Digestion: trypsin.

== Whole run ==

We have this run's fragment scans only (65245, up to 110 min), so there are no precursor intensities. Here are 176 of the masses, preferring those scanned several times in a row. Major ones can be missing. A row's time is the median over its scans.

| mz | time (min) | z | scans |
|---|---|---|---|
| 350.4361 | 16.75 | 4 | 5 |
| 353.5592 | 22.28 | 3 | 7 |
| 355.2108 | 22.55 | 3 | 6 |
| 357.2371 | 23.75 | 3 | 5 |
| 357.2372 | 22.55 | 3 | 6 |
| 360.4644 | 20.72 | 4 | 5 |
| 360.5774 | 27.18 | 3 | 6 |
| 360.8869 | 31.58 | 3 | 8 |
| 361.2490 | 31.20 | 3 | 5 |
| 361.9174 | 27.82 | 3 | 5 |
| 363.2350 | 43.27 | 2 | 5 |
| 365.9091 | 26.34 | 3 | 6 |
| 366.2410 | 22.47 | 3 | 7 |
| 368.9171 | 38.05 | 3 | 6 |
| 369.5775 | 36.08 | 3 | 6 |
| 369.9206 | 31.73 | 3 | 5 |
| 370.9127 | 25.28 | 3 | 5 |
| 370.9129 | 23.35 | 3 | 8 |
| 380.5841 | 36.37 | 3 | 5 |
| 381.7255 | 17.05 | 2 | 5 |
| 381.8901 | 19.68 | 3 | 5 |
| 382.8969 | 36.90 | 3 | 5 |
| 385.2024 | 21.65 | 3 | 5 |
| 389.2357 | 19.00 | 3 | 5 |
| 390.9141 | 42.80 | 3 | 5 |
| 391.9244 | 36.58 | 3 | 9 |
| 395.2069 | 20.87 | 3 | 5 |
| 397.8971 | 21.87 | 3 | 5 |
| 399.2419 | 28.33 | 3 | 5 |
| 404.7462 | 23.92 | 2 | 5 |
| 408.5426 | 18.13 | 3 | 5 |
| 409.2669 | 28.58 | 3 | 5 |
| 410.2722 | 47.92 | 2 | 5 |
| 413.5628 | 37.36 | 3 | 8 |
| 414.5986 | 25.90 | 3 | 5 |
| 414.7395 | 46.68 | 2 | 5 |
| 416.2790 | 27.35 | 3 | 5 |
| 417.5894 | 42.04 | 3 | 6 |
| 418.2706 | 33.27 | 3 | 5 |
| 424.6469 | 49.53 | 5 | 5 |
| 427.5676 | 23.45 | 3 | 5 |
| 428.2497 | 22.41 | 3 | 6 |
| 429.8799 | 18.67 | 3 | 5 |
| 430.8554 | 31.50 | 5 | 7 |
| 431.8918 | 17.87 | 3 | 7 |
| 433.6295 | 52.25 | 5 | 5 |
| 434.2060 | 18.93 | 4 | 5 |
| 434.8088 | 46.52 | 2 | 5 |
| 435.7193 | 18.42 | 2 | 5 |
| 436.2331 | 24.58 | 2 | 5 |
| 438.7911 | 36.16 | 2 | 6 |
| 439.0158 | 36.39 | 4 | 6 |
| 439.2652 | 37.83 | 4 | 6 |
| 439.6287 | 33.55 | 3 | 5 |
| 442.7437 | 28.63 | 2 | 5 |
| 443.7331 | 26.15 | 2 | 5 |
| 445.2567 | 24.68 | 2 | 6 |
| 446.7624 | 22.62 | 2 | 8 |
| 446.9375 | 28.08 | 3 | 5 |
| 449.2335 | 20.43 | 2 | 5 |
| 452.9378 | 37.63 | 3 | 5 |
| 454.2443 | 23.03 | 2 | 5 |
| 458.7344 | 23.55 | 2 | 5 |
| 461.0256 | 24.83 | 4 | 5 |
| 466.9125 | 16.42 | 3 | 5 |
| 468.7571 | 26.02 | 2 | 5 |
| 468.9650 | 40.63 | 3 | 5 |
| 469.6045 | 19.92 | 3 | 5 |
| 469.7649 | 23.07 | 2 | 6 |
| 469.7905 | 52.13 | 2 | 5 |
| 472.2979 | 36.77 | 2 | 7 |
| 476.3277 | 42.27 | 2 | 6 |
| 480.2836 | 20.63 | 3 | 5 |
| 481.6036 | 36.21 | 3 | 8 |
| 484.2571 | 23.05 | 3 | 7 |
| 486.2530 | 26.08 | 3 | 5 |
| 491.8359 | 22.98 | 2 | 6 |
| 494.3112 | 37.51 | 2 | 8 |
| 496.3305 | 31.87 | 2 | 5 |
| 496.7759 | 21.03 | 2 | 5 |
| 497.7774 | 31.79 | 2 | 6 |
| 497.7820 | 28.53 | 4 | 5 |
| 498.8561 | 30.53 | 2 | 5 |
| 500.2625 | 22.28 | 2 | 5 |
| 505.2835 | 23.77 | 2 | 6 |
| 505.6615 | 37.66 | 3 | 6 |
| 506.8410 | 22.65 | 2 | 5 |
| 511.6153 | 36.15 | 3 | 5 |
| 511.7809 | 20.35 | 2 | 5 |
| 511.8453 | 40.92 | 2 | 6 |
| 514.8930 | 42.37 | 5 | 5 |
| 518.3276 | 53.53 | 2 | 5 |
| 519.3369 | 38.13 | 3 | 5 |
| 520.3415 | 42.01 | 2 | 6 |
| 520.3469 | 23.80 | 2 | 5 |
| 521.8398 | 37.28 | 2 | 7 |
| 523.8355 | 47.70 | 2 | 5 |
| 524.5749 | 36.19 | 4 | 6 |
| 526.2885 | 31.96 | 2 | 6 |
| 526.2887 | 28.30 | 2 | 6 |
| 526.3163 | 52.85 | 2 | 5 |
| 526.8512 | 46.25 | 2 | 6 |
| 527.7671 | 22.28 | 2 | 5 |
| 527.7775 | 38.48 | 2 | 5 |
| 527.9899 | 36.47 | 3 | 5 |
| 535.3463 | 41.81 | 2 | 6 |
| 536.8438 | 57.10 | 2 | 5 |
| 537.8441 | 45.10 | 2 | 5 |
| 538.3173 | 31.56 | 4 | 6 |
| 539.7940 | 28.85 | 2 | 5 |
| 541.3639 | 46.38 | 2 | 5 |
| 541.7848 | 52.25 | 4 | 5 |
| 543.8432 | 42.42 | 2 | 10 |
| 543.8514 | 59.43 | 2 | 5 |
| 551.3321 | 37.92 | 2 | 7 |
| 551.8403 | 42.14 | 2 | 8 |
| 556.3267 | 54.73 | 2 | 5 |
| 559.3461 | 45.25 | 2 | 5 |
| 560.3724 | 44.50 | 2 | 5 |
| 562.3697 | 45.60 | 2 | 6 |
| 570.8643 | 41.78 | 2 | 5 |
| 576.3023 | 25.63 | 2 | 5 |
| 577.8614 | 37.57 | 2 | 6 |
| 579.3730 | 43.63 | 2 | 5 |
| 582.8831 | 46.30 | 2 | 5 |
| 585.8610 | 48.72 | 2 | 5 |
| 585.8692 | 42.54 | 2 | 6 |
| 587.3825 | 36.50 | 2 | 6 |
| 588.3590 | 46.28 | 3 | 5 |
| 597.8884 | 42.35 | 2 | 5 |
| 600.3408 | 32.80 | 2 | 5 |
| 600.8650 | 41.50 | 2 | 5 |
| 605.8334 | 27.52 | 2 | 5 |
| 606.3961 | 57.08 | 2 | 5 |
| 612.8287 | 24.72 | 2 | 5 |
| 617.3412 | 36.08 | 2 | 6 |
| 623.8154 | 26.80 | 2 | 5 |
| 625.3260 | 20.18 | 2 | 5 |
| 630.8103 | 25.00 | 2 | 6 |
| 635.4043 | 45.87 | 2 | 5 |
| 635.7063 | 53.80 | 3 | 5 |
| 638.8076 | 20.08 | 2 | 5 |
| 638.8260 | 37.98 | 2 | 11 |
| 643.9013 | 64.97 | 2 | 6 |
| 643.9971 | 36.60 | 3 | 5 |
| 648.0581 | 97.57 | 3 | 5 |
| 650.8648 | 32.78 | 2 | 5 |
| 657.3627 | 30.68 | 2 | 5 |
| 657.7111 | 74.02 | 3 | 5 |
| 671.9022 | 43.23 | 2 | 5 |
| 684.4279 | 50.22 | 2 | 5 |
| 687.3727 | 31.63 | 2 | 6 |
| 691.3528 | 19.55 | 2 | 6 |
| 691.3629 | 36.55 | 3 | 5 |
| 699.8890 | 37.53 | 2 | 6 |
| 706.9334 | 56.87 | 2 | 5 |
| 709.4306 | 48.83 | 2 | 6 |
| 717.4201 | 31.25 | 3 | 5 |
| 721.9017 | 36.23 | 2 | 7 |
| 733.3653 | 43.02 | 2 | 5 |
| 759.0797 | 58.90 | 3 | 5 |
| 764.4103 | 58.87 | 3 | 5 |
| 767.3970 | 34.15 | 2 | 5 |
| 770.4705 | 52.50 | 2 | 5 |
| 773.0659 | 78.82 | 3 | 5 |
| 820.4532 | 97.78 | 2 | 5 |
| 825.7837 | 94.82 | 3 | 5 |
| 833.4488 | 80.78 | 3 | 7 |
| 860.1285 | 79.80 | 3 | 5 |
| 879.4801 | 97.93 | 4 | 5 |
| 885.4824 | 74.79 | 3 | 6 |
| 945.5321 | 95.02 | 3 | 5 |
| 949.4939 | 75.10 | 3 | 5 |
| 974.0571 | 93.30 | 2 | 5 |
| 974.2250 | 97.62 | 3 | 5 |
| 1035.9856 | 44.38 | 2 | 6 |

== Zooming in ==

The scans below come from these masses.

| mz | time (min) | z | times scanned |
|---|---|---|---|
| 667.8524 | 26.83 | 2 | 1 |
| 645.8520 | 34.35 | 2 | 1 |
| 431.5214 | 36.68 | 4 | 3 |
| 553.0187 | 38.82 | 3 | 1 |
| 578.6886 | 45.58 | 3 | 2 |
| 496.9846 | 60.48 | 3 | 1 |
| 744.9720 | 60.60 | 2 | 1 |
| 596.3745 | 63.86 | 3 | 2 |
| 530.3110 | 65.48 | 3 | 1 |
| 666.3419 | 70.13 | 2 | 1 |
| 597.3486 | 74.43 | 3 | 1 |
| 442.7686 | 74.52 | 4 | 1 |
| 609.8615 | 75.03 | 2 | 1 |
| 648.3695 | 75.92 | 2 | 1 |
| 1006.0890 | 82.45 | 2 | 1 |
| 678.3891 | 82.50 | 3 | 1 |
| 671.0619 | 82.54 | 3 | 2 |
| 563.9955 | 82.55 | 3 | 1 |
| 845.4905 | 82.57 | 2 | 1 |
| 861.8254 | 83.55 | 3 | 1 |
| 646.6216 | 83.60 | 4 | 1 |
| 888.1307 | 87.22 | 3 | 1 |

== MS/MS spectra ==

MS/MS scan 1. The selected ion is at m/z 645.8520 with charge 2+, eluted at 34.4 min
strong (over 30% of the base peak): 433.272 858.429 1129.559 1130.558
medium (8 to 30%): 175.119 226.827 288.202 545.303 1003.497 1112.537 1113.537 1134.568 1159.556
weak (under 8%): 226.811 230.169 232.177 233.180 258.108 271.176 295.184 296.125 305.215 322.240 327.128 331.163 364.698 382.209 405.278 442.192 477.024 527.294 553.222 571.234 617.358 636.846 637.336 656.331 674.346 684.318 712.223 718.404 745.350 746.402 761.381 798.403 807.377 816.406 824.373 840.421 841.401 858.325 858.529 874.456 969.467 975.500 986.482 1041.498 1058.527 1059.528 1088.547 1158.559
Matches:
- [+304.2071]-QPSEQELR	near certain, 99%
What each peak is: 175.12 = y1 | 288.20 = y2 | 545.30 = y4 | 674.35 = y5 | 761.38 = y6 | 858.43 = y7 | 433.27 = b1 | 617.36 = b3 | 746.40 = b4 | 874.46 = b5 | 1003.50 = b6 | 271.18 = y2-NH3 | 527.29 = y4-H2O | 656.33 = y5-H2O | 840.42 = y7-H2O | 841.40 = y7-NH3 | 986.48 = b6-NH3 | 405.28 = a1 | 718.40 = a4 | 975.50 = a6 | 636.85 = p-H2O^2+ | 637.34 = p-NH3^2+ | 442.19 = internal PSEQ | 571.23 = internal PSEQE | 684.32 = internal PSEQEL | 305.22 = whole tag

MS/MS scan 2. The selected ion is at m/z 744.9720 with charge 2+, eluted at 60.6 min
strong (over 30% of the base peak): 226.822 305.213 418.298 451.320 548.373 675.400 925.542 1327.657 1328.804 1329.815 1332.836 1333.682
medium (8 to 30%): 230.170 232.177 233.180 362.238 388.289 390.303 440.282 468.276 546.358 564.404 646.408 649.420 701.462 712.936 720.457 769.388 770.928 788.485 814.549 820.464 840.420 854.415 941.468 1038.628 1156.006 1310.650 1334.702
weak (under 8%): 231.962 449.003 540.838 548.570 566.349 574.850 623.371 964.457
Matches:
- [+304.2071]-IQEIHIK[+304.2071]	near certain, 99%
What each peak is: 451.32 = y1 | 564.40 = y2 | 701.46 = y3 | 814.55 = y4 | 418.30 = b1 | 546.36 = b2 | 675.40 = b3 | 788.49 = b4 | 925.54 = b5 | 1038.63 = b6 | 390.30 = a1 | 305.21 = whole tag
Further peaks fit a co-eluting peptide: [+304.2071]-YWDATPK[+304.2071]/2 at m/z 744.92, with 548.37 = y2 | 649.42 = y3 | 720.46 = y4 | 769.39 = b3 | 840.42 = b4 | 941.47 = b5

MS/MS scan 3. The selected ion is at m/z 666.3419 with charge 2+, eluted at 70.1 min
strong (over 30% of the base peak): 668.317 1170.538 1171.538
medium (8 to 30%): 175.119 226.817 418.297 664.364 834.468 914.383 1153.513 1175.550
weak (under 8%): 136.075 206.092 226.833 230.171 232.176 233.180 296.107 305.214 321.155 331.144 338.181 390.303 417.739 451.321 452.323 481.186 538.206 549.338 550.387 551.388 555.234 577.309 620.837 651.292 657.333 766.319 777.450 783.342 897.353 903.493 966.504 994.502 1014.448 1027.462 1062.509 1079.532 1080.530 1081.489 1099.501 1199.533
Matches:
- [+304.2071]-LMDLGC[+57.0215]YR	near certain, 99%
What each peak is: 175.12 = y1 | 338.18 = y2 | 555.23 = y4 | 668.32 = y5 | 783.34 = y6 | 914.38 = y7 | 418.30 = b1 | 549.34 = b2 | 664.36 = b3 | 777.45 = b4 | 834.47 = b5 | 994.50 = b6 | 321.16 = y2-NH3 | 481.19 = y3-NH3 | 538.21 = y4-NH3 | 651.29 = y5-NH3 | 766.32 = y6-NH3 | 897.35 = y7-NH3 | 390.30 = a1 | 966.50 = a6 | 657.33 = p-H2O^2+ | 331.14 = internal LGC[+57.0215] | 136.08 = immonium Y | 305.21 = whole tag

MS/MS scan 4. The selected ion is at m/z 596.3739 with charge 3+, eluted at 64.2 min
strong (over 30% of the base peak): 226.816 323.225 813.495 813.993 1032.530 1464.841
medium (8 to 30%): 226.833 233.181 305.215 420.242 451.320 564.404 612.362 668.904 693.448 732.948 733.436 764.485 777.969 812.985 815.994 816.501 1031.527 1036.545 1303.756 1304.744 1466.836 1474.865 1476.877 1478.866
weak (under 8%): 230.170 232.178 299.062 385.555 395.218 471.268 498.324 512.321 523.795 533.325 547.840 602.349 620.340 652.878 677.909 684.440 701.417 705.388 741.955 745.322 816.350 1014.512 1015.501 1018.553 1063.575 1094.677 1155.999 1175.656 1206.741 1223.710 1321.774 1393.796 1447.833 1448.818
Matches:
- [+304.2071]-N[+0.9840]LK[+304.2071]EEIK[+304.2071]	likely, 70%
- another sequence or form	long shot, 30%
What each peak is: 451.32 = y1 | 564.40 = y2 | 693.45 = y3 | 684.44 = y6^2+ | 420.24 = b1 | 533.33 = b2 | 1094.68 = b4 | 547.84 = b4^2+ | 1223.71 = b5 | 612.36 = b5^2+ | 668.90 = b6^2+ | 305.22 = whole tag

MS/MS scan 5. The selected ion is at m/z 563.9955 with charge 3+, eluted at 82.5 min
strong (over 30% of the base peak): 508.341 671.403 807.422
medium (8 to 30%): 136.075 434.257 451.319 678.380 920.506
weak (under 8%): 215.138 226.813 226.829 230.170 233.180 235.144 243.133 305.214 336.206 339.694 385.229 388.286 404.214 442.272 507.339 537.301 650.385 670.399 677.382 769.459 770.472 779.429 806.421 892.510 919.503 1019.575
Matches:
- [+304.2071]-EMLEIVYGK[+304.2071]	near certain, 99%
What each peak is: 451.32 = y1 | 508.34 = y2 | 671.40 = y3 | 336.21 = y3^2+ | 770.47 = y4 | 434.26 = b1 | 678.38 = b3 | 807.42 = b4 | 920.51 = b5 | 1019.58 = b6 | 537.30 = a2 | 650.39 = a3 | 779.43 = a4 | 892.51 = a5 | 215.14 = internal LE-CO | 243.13 = internal LE | 136.08 = immonium Y | 305.21 = whole tag

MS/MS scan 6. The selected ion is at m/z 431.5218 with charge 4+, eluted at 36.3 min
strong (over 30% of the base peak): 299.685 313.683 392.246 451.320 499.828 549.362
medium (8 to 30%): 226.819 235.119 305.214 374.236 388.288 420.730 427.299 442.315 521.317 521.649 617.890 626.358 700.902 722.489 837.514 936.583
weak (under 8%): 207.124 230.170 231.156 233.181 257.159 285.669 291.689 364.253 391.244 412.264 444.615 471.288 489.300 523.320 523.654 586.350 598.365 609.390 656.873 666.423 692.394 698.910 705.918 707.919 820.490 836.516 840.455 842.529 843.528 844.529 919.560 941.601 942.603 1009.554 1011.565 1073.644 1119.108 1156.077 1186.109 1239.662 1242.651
Matches:
- [+304.2071]-SPHVDK[+304.2071]K[+304.2071]	near certain, 99%
What each peak is: 451.32 = y1 | 442.32 = y2^2+ | 499.83 = y3^2+ | 549.36 = y4^2+ | 617.89 = y5^2+ | 412.26 = y5^3+ | 666.42 = y6^2+ | 444.62 = y6^3+ | 392.25 = b1 | 489.30 = b2 | 626.36 = b3 | 313.68 = b3^2+ | 840.46 = b5 | 420.73 = b5^2+ | 471.29 = b2-H2O | 364.25 = a1 | 598.37 = a3 | 207.12 = internal PH-CO | 235.12 = internal PH | 305.21 = whole tag

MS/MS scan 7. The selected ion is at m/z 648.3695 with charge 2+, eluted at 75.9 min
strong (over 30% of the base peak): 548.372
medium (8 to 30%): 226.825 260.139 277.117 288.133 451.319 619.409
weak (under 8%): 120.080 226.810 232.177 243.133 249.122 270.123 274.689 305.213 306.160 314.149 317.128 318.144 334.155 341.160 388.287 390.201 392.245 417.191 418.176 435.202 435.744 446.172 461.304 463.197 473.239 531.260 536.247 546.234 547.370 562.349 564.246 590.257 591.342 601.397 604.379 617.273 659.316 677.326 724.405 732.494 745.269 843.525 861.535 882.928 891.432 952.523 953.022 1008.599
Matches:
- TWFELAPK[+304.2071]	near certain, 99%
What each peak is: 451.32 = y1 | 548.37 = y2 | 619.41 = y3 | 732.49 = y4 | 861.54 = y5 | 1008.60 = y6 | 288.13 = b2 | 435.20 = b3 | 564.25 = b4 | 677.33 = b5 | 601.40 = y3-H2O | 843.53 = y5-H2O | 270.12 = b2-H2O | 417.19 = b3-H2O | 546.23 = b4-H2O | 659.32 = b5-H2O | 260.14 = a2 | 536.25 = a4 | 243.13 = internal EL | 249.12 = internal FE-CO | 277.12 = internal FE | 306.16 = internal WF-CO | 334.16 = internal WF | 390.20 = internal FEL | 463.20 = internal WFE | 120.08 = immonium F | 305.21 = whole tag

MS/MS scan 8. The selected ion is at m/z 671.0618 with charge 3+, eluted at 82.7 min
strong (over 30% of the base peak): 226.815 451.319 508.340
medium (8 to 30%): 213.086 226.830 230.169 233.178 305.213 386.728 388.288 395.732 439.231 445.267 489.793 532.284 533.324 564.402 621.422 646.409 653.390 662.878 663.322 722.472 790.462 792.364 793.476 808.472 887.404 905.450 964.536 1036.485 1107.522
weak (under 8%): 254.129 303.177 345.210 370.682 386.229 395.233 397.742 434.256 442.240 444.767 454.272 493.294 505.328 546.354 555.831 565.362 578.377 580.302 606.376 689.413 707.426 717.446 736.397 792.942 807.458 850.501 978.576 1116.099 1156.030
Matches:
- [+304.2071]-EVLFGNPDITGIK[+304.2071]	near certain, 99%
What each peak is: 451.32 = y1 | 564.40 = y2 | 621.42 = y3 | 722.47 = y4 | 434.26 = b1 | 533.32 = b2 | 646.41 = b3 | 793.48 = b4 | 850.50 = b5 | 964.54 = b6 | 505.33 = a2 | 305.21 = whole tag
Further peaks fit a co-eluting peptide: [+304.2071]-TSITTVAMLEMTQAGR/3 at m/z 672.03, with 303.18 = y3 | 493.29 = b2 | 532.28 = y5 | 606.38 = b3 | 663.32 = y6 | 707.43 = b4 | 792.36 = y7 | 808.47 = b5 | 905.45 = y8 | 978.58 = b7 | 1036.49 = y9 | 1107.52 = y10

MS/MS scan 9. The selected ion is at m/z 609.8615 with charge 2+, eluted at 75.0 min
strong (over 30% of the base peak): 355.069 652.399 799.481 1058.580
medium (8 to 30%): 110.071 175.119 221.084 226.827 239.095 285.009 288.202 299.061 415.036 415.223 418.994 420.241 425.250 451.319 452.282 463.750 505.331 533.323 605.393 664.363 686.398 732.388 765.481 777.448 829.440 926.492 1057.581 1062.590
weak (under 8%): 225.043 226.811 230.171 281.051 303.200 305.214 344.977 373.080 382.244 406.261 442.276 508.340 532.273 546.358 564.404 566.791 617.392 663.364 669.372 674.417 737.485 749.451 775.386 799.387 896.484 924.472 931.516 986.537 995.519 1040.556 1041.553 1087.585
Matches:
- [+304.2071]-DIPFPGLR	near certain, 99%
What each peak is: 175.12 = y1 | 288.20 = y2 | 442.28 = y4 | 686.40 = y6 | 799.48 = y7 | 420.24 = b1 | 533.32 = b2 | 777.45 = b4 | 931.52 = b6 | 425.25 = y4-NH3 | 669.37 = y6-NH3 | 505.33 = a2 | 749.45 = a4 | 305.21 = whole tag
Further peaks fit a co-eluting peptide: [+304.2071]-TVFIHPPSIDELR/3 at m/z 610.01, with 532.27 = y4 | 652.40 = b3 | 732.39 = y6 | 765.48 = b4 | 829.44 = y7 | 926.49 = y8

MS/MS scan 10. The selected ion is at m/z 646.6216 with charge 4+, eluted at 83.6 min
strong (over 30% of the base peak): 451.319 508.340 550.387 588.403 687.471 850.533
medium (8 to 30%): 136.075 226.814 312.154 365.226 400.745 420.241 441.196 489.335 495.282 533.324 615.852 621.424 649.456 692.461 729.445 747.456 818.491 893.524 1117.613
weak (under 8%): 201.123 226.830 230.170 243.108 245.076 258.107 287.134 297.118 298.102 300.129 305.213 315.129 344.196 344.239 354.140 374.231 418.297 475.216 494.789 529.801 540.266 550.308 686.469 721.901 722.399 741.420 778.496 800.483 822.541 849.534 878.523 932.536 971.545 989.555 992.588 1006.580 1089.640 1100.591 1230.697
Matches:
- [+304.2071]-DLLTANGQIFTVQGEAIGK[+304.2071]	near certain, 99%
What each peak is: 451.32 = y1 | 508.34 = y2 | 621.42 = y3 | 692.46 = y4 | 878.52 = y6 | 1006.58 = y7 | 420.24 = b1 | 533.32 = b2 | 747.46 = b4 | 818.49 = b5 | 932.54 = b6 | 989.56 = b7 | 1117.61 = b8 | 1230.70 = b9 | 494.79 = y7-H2O^2+ | 495.28 = y7-NH3^2+ | 729.45 = b4-H2O | 800.48 = b5-H2O | 971.55 = b7-H2O | 1100.59 = b8-NH3 | 201.12 = internal TV | 243.11 = internal ANG | 258.11 = internal GEA | 287.13 = internal TAN | 297.12 = internal QGE-H2O | 300.13 = internal NGQ | 315.13 = internal QGE | 305.21 = whole tag
Further peaks fit a co-eluting peptide: [+304.2071]-LAVVYPVDEVVK[+304.2071]/3 at m/z 647.06, with 489.34 = b2 | 550.39 = y2 | 588.40 = b3 | 649.46 = y3 | 687.47 = b4 | 778.50 = y4 | 850.53 = b5 | 893.52 = y5 | 992.59 = y6 | 1089.64 = y7

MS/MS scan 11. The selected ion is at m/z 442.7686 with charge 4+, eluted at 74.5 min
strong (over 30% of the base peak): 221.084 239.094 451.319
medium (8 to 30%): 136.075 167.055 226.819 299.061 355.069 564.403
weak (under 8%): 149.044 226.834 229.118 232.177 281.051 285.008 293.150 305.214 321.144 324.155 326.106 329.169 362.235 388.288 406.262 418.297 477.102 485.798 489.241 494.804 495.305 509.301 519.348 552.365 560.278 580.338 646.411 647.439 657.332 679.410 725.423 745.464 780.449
Matches:
- [+304.2071]-GFAVTPPELTK[+304.2071]	near certain, 99%
What each peak is: 451.32 = y1 | 552.37 = y2 | 494.80 = y6^2+ | 362.24 = b1 | 509.30 = b2 | 580.34 = b3 | 679.41 = b4 | 780.45 = b5 | 647.44 = y3-H2O | 485.80 = y6-H2O^2+ | 305.21 = whole tag | 495.31 = y6^2+ M+1

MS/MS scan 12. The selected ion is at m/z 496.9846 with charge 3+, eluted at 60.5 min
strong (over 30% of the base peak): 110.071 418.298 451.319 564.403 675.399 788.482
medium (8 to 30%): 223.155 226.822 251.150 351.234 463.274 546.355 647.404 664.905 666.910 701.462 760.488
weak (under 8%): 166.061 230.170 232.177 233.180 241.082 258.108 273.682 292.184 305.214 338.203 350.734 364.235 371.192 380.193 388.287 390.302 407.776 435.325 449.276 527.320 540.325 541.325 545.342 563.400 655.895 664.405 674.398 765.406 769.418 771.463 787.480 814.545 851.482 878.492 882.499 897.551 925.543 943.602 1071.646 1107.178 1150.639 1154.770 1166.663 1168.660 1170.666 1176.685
Same neutral mass as scan 2, in a different charge state and at about the same time. Shared peaks include that scan's b2, b3, b4, b5, y1, y2, y3 and y4.
Matches:
- [+304.2071]-IQEIHIK[+304.2071]	near certain, 99%
What each peak is: 451.32 = y1 | 564.40 = y2 | 701.46 = y3 | 351.23 = y3^2+ | 814.55 = y4 | 407.78 = y4^2+ | 1071.65 = y6 | 418.30 = b1 | 546.36 = b2 | 675.40 = b3 | 788.48 = b4 | 925.54 = b5 | 463.27 = b5^2+ | 527.32 = y6-H2O^2+ | 771.46 = b4-NH3 | 390.30 = a1 | 647.40 = a3 | 760.49 = a4 | 897.55 = a5 | 223.16 = internal IH-CO | 251.15 = internal IH | 258.11 = internal QE | 364.24 = internal IHI | 371.19 = internal QEI | 380.19 = internal EIH | 110.07 = immonium H | 305.21 = whole tag

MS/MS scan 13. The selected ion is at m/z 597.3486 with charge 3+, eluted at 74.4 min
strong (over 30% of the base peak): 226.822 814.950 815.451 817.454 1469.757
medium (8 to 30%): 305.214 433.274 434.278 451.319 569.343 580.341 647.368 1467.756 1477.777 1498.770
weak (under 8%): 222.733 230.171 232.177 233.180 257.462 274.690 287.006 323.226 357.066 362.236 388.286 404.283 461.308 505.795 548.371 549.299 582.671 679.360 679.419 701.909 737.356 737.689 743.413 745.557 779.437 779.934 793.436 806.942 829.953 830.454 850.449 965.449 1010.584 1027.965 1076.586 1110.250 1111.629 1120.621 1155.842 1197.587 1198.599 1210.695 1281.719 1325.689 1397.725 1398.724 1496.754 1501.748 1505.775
Matches:
- [+304.2071]-GFAVTPPELTK[+304.2071] with a sodium ion in place of a proton (+21.982 Da) (unlocalised)	toss-up, 40%
- another sequence or form	toss-up, 60%
What each peak is: 451.32 = y1 | 1010.58 = y6 | 505.80 = y6^2+ | 1111.63 = y7 | 1210.70 = y8 | 1281.72 = y9 | 362.24 = b1 | 580.34 = b3 | 679.42 = b4 | 305.21 = whole tag

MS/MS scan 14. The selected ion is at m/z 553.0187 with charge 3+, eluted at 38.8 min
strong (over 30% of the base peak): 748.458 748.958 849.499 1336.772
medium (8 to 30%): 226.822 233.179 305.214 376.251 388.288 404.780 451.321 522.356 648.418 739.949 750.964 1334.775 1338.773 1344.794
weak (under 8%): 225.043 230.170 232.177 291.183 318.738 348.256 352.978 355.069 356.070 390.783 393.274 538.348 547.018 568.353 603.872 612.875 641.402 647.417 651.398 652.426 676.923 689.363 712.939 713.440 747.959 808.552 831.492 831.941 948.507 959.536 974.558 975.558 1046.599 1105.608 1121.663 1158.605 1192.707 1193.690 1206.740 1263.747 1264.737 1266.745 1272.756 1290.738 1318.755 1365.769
Matches:
- [+304.2071]-AK[+304.2071]TPEAK[+304.2071]	near certain, 99%
What each peak is: 451.32 = y1 | 522.36 = y2 | 651.40 = y3 | 748.46 = y4 | 849.50 = y5 | 641.40 = y6^2+ | 376.25 = b1 | 808.55 = b2 | 404.78 = b2^2+ | 568.35 = b5^2+ | 1206.74 = b6 | 603.87 = b6^2+ | 831.49 = y5-H2O | 348.26 = a1 | 547.02 = p-H2O^3+ | 305.21 = whole tag

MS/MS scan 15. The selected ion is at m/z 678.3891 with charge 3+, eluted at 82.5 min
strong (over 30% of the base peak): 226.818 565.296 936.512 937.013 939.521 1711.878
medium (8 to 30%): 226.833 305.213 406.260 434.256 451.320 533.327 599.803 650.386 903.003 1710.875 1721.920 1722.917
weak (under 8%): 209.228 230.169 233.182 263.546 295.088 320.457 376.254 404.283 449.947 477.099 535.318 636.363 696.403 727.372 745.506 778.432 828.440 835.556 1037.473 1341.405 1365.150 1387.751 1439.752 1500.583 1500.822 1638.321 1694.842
Matches:
- [+304.2071]-EVLFGNPDITGIK[+304.2071] plus a sodium ion in place of a proton (+21.982 Da), site not determined	toss-up, 40%
- another sequence or form	toss-up, 60%
What each peak is: 451.32 = y1 | 835.56 = y5 | 535.32 = y7^2+ | 1387.75 = y10 | 1500.82 = y11 | 434.26 = b1 | 533.33 = b2 | 406.26 = a1 | 305.21 = whole tag

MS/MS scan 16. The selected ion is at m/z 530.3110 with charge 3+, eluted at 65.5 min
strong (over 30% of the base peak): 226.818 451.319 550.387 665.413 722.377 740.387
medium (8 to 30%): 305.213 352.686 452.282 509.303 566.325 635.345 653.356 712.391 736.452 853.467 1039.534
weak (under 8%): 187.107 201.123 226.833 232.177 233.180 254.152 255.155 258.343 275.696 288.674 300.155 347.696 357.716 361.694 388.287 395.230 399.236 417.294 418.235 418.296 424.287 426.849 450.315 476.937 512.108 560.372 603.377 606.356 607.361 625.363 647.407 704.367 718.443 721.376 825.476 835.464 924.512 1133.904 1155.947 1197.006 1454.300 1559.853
Matches:
- [+304.2071]-FGGSSLADVK[+304.2071]	near certain, 99%
What each peak is: 451.32 = y1 | 550.39 = y2 | 275.70 = y2^2+ | 665.41 = y3 | 736.45 = y4 | 452.28 = b1 | 509.30 = b2 | 566.33 = b3 | 653.36 = b4 | 740.39 = b5 | 853.47 = b6 | 924.51 = b7 | 1039.53 = b8 | 647.41 = y3-H2O | 718.44 = y4-H2O | 635.35 = b4-H2O | 722.38 = b5-H2O | 835.46 = b6-H2O | 424.29 = a1 | 625.36 = a4 | 712.39 = a5 | 825.48 = a6 | 201.12 = internal SL | 300.16 = internal LAD | 305.21 = whole tag

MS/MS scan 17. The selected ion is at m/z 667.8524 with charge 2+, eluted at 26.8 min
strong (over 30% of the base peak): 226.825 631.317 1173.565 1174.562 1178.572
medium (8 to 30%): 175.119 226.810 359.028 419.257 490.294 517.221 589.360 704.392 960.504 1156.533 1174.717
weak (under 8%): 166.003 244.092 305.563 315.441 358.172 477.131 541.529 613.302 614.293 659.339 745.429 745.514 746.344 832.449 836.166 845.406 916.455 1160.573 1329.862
Matches:
- [+304.2071]-NAVDQQAER	near certain, 99%
What each peak is: 175.12 = y1 | 631.32 = y5 | 746.34 = y6 | 845.41 = y7 | 916.46 = y8 | 419.26 = b1 | 490.29 = b2 | 589.36 = b3 | 704.39 = b4 | 832.45 = b5 | 960.50 = b6 | 1160.57 = b8 | 358.17 = y3-NH3 | 613.30 = y5-H2O | 614.29 = y5-NH3 | 659.34 = p-NH3^2+

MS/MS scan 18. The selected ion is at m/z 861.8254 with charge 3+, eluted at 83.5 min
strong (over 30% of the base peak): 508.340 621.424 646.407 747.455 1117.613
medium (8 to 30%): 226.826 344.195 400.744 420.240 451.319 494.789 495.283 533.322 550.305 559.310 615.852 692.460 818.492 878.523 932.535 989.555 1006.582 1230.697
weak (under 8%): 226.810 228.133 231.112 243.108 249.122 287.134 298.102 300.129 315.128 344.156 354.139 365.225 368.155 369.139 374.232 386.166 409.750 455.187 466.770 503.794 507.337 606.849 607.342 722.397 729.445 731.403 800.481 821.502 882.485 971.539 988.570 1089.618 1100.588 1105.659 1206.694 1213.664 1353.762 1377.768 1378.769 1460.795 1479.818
The same neutral mass as scan 10, in a different charge state and at about the same time. The peaks in common include that scan's b8, b9, y1, y2, y3, y4, y6 and y7.
Matches:
- [+304.2071]-DLLTANGQIFTVQGEAIGK[+304.2071]	near certain, 99%
What each peak is: 451.32 = y1 | 508.34 = y2 | 621.42 = y3 | 692.46 = y4 | 821.50 = y5 | 878.52 = y6 | 1006.58 = y7 | 503.79 = y7^2+ | 1105.66 = y8 | 1206.69 = y9 | 1353.76 = y10 | 420.24 = b1 | 533.32 = b2 | 646.41 = b3 | 747.46 = b4 | 818.49 = b5 | 932.54 = b6 | 989.56 = b7 | 1117.61 = b8 | 1230.70 = b9 | 1377.77 = b10 | 988.57 = y7-H2O | 494.79 = y7-H2O^2+ | 495.28 = y7-NH3^2+ | 729.45 = b4-H2O | 800.48 = b5-H2O | 971.54 = b7-H2O | 1100.59 = b8-NH3 | 1213.66 = b9-NH3 | 1460.80 = b11-H2O | 1089.62 = a8 | 228.13 = internal VQ | 231.11 = internal FT-H2O | 243.11 = internal ANG | 249.12 = internal FT | 287.13 = internal TAN | 300.13 = internal NGQ | 315.13 = internal QGE | 344.16 = internal TANG | 386.17 = internal QGEA | 1378.77 = b10 M+1

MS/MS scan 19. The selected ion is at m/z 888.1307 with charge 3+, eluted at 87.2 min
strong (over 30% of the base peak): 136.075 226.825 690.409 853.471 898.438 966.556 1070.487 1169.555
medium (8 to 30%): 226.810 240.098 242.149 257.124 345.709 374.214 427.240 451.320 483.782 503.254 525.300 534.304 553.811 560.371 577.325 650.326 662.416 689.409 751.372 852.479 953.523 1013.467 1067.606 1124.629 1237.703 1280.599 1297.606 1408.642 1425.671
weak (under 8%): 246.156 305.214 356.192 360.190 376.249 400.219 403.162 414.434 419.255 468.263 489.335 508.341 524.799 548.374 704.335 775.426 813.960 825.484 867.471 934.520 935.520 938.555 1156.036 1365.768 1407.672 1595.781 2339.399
Matches:
- [+304.2071]-NTGIYLTGLQQVGDFTFEGAAR	near certain, 99%
What each peak is: 246.16 = y2 | 374.21 = y4 | 503.25 = y5 | 650.33 = y6 | 751.37 = y7 | 898.44 = y8 | 1013.47 = y9 | 1070.49 = y10 | 1169.56 = y11 | 1297.61 = y12 | 1425.67 = y13 | 1595.78 = y15 | 419.26 = b1 | 577.33 = b3 | 690.41 = b4 | 853.47 = b5 | 966.56 = b6 | 1067.61 = b7 | 1124.63 = b8 | 1237.70 = b9 | 1365.77 = b10 | 1280.60 = y12-NH3 | 1407.67 = y13-H2O | 1408.64 = y13-NH3 | 704.34 = y13-H2O^2+ | 662.42 = a4 | 938.56 = a6 | 242.15 = internal LQ | 257.12 = internal QQ | 356.19 = internal QQV | 400.22 = internal TGLQ | 136.08 = immonium Y | 305.21 = whole tag

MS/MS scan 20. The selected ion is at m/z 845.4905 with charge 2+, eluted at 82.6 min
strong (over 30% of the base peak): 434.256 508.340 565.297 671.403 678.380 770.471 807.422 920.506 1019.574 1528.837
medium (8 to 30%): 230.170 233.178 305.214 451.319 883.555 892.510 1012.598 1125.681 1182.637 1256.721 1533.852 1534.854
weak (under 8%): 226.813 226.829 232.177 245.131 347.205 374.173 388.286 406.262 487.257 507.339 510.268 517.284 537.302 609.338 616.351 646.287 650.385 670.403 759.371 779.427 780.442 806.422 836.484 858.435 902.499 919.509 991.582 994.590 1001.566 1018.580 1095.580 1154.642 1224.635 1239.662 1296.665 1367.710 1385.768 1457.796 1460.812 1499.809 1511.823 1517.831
The same neutral mass as scan 5, at another charge and at about the same time. Recurring here: scan 5's b3, b4, b5, b6, y1, y2, y3 and y4.
Matches:
- [+304.2071]-EMLEIVYGK[+304.2071]	near certain, 99%
What each peak is: 451.32 = y1 | 508.34 = y2 | 671.40 = y3 | 770.47 = y4 | 883.56 = y5 | 1012.60 = y6 | 1125.68 = y7 | 1256.72 = y8 | 434.26 = b1 | 565.30 = b2 | 678.38 = b3 | 807.42 = b4 | 920.51 = b5 | 1019.57 = b6 | 1182.64 = b7 | 1239.66 = b8 | 994.59 = y6-H2O | 902.50 = b5-H2O | 1001.57 = b6-H2O | 406.26 = a1 | 537.30 = a2 | 650.39 = a3 | 779.43 = a4 | 892.51 = a5 | 991.58 = a6 | 1154.64 = a7 | 836.48 = p-H2O^2+ | 245.13 = internal ML | 374.17 = internal MLE | 487.26 = internal MLEI | 305.21 = whole tag

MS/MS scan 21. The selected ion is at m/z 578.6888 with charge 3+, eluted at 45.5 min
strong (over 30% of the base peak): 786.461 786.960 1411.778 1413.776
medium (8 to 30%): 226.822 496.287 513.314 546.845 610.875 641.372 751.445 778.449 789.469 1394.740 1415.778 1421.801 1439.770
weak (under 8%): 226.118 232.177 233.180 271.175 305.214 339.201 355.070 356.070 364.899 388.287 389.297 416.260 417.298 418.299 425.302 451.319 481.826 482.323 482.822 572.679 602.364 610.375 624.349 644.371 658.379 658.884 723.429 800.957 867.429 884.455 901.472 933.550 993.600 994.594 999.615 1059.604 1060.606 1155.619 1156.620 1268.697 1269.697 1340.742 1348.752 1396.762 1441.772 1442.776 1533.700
Matches:
- [+304.2071]-LK[+304.2071]NEQPQIR	very likely, 90%
What each peak is: 416.26 = y3 | 513.31 = y4 | 641.37 = y5 | 884.46 = y7 | 658.88 = y8^2+ | 418.30 = b1 | 482.82 = b3^2+ | 271.18 = y2-NH3 | 496.29 = y4-NH3 | 624.35 = y5-NH3 | 867.43 = y7-NH3 | 602.36 = b5-H2O^2+ | 572.68 = p-H2O^3+ | 305.21 = whole tag

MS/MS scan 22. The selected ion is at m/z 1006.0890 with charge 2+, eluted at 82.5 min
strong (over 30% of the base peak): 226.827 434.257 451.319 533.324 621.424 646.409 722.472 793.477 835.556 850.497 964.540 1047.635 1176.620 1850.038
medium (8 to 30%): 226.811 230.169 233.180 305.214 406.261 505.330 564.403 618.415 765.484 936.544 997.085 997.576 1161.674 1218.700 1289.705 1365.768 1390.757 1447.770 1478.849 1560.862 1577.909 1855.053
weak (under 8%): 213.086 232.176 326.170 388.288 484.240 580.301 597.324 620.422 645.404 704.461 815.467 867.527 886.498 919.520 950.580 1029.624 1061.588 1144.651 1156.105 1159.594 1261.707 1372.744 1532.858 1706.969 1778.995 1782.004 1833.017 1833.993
Same neutral mass as scan 8, at another charge and at about the same time. Recurring here: scan 8's b3, b4, b5, b6, y1, y2, y3 and y4.
Matches:
- [+304.2071]-EVLFGNPDITGIK[+304.2071]	near certain, 99%
What each peak is: 451.32 = y1 | 564.40 = y2 | 621.42 = y3 | 722.47 = y4 | 835.56 = y5 | 950.58 = y6 | 1047.64 = y7 | 1161.67 = y8 | 1218.70 = y9 | 1365.77 = y10 | 1478.85 = y11 | 1577.91 = y12 | 434.26 = b1 | 533.32 = b2 | 646.41 = b3 | 793.48 = b4 | 850.50 = b5 | 964.54 = b6 | 1061.59 = b7 | 1176.62 = b8 | 1289.71 = b9 | 1390.76 = b10 | 1447.77 = b11 | 1560.86 = b12 | 704.46 = y4-H2O | 1029.62 = y7-H2O | 1144.65 = y8-NH3 | 1159.59 = b8-NH3 | 1372.74 = b10-H2O | 406.26 = a1 | 505.33 = a2 | 618.42 = a3 | 765.48 = a4 | 936.54 = a6 | 1261.71 = a9 | 1532.86 = a12 | 997.09 = p-H2O^2+ | 997.58 = p-NH3^2+ | 213.09 = internal PD | 326.17 = internal PDI | 484.24 = internal PDITG | 597.32 = internal PDITGI | 305.21 = whole tag

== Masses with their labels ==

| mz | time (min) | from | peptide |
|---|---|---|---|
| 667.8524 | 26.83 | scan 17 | [+304.2071]-NAVDQQAER |
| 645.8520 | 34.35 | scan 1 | [+304.2071]-QPSEQELR |
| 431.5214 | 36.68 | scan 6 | [+304.2071]-SPHVDK[+304.2071]K[+304.2071] |
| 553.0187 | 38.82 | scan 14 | [+304.2071]-AK[+304.2071]TPEAK[+304.2071] |
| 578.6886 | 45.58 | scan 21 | [+304.2071]-LK[+304.2071]NEQPQIR |
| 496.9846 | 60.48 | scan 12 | [+304.2071]-IQEIHIK[+304.2071] |
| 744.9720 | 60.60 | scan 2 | [+304.2071]-IQEIHIK[+304.2071] |
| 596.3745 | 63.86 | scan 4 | [+304.2071]-N[+0.9840]LK[+304.2071]EEIK[+304.2071] (uncertain) |
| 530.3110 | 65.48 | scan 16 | [+304.2071]-FGGSSLADVK[+304.2071] |
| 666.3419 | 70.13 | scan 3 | [+304.2071]-LMDLGC[+57.0215]YR |
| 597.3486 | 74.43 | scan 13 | [+304.2071]-GFAVTPPELTK[+304.2071] + a sodium ion in place of a proton (+21.982 Da) (site open) (only a guess) |
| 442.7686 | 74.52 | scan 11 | [+304.2071]-GFAVTPPELTK[+304.2071] |
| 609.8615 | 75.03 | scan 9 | [+304.2071]-DIPFPGLR |
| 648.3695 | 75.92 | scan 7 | TWFELAPK[+304.2071] |
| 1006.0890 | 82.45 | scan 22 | [+304.2071]-EVLFGNPDITGIK[+304.2071] |
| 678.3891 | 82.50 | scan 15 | [+304.2071]-EVLFGNPDITGIK[+304.2071] with a sodium ion in place of a proton (+21.982 Da) (unlocalised) (only a guess) |
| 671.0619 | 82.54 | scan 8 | [+304.2071]-EVLFGNPDITGIK[+304.2071] |
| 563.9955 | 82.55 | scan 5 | [+304.2071]-EMLEIVYGK[+304.2071] |
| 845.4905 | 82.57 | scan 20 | [+304.2071]-EMLEIVYGK[+304.2071] |
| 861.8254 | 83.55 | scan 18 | [+304.2071]-DLLTANGQIFTVQGEAIGK[+304.2071] |
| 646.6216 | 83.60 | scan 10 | [+304.2071]-DLLTANGQIFTVQGEAIGK[+304.2071] |
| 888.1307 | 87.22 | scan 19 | [+304.2071]-NTGIYLTGLQQVGDFTFEGAAR |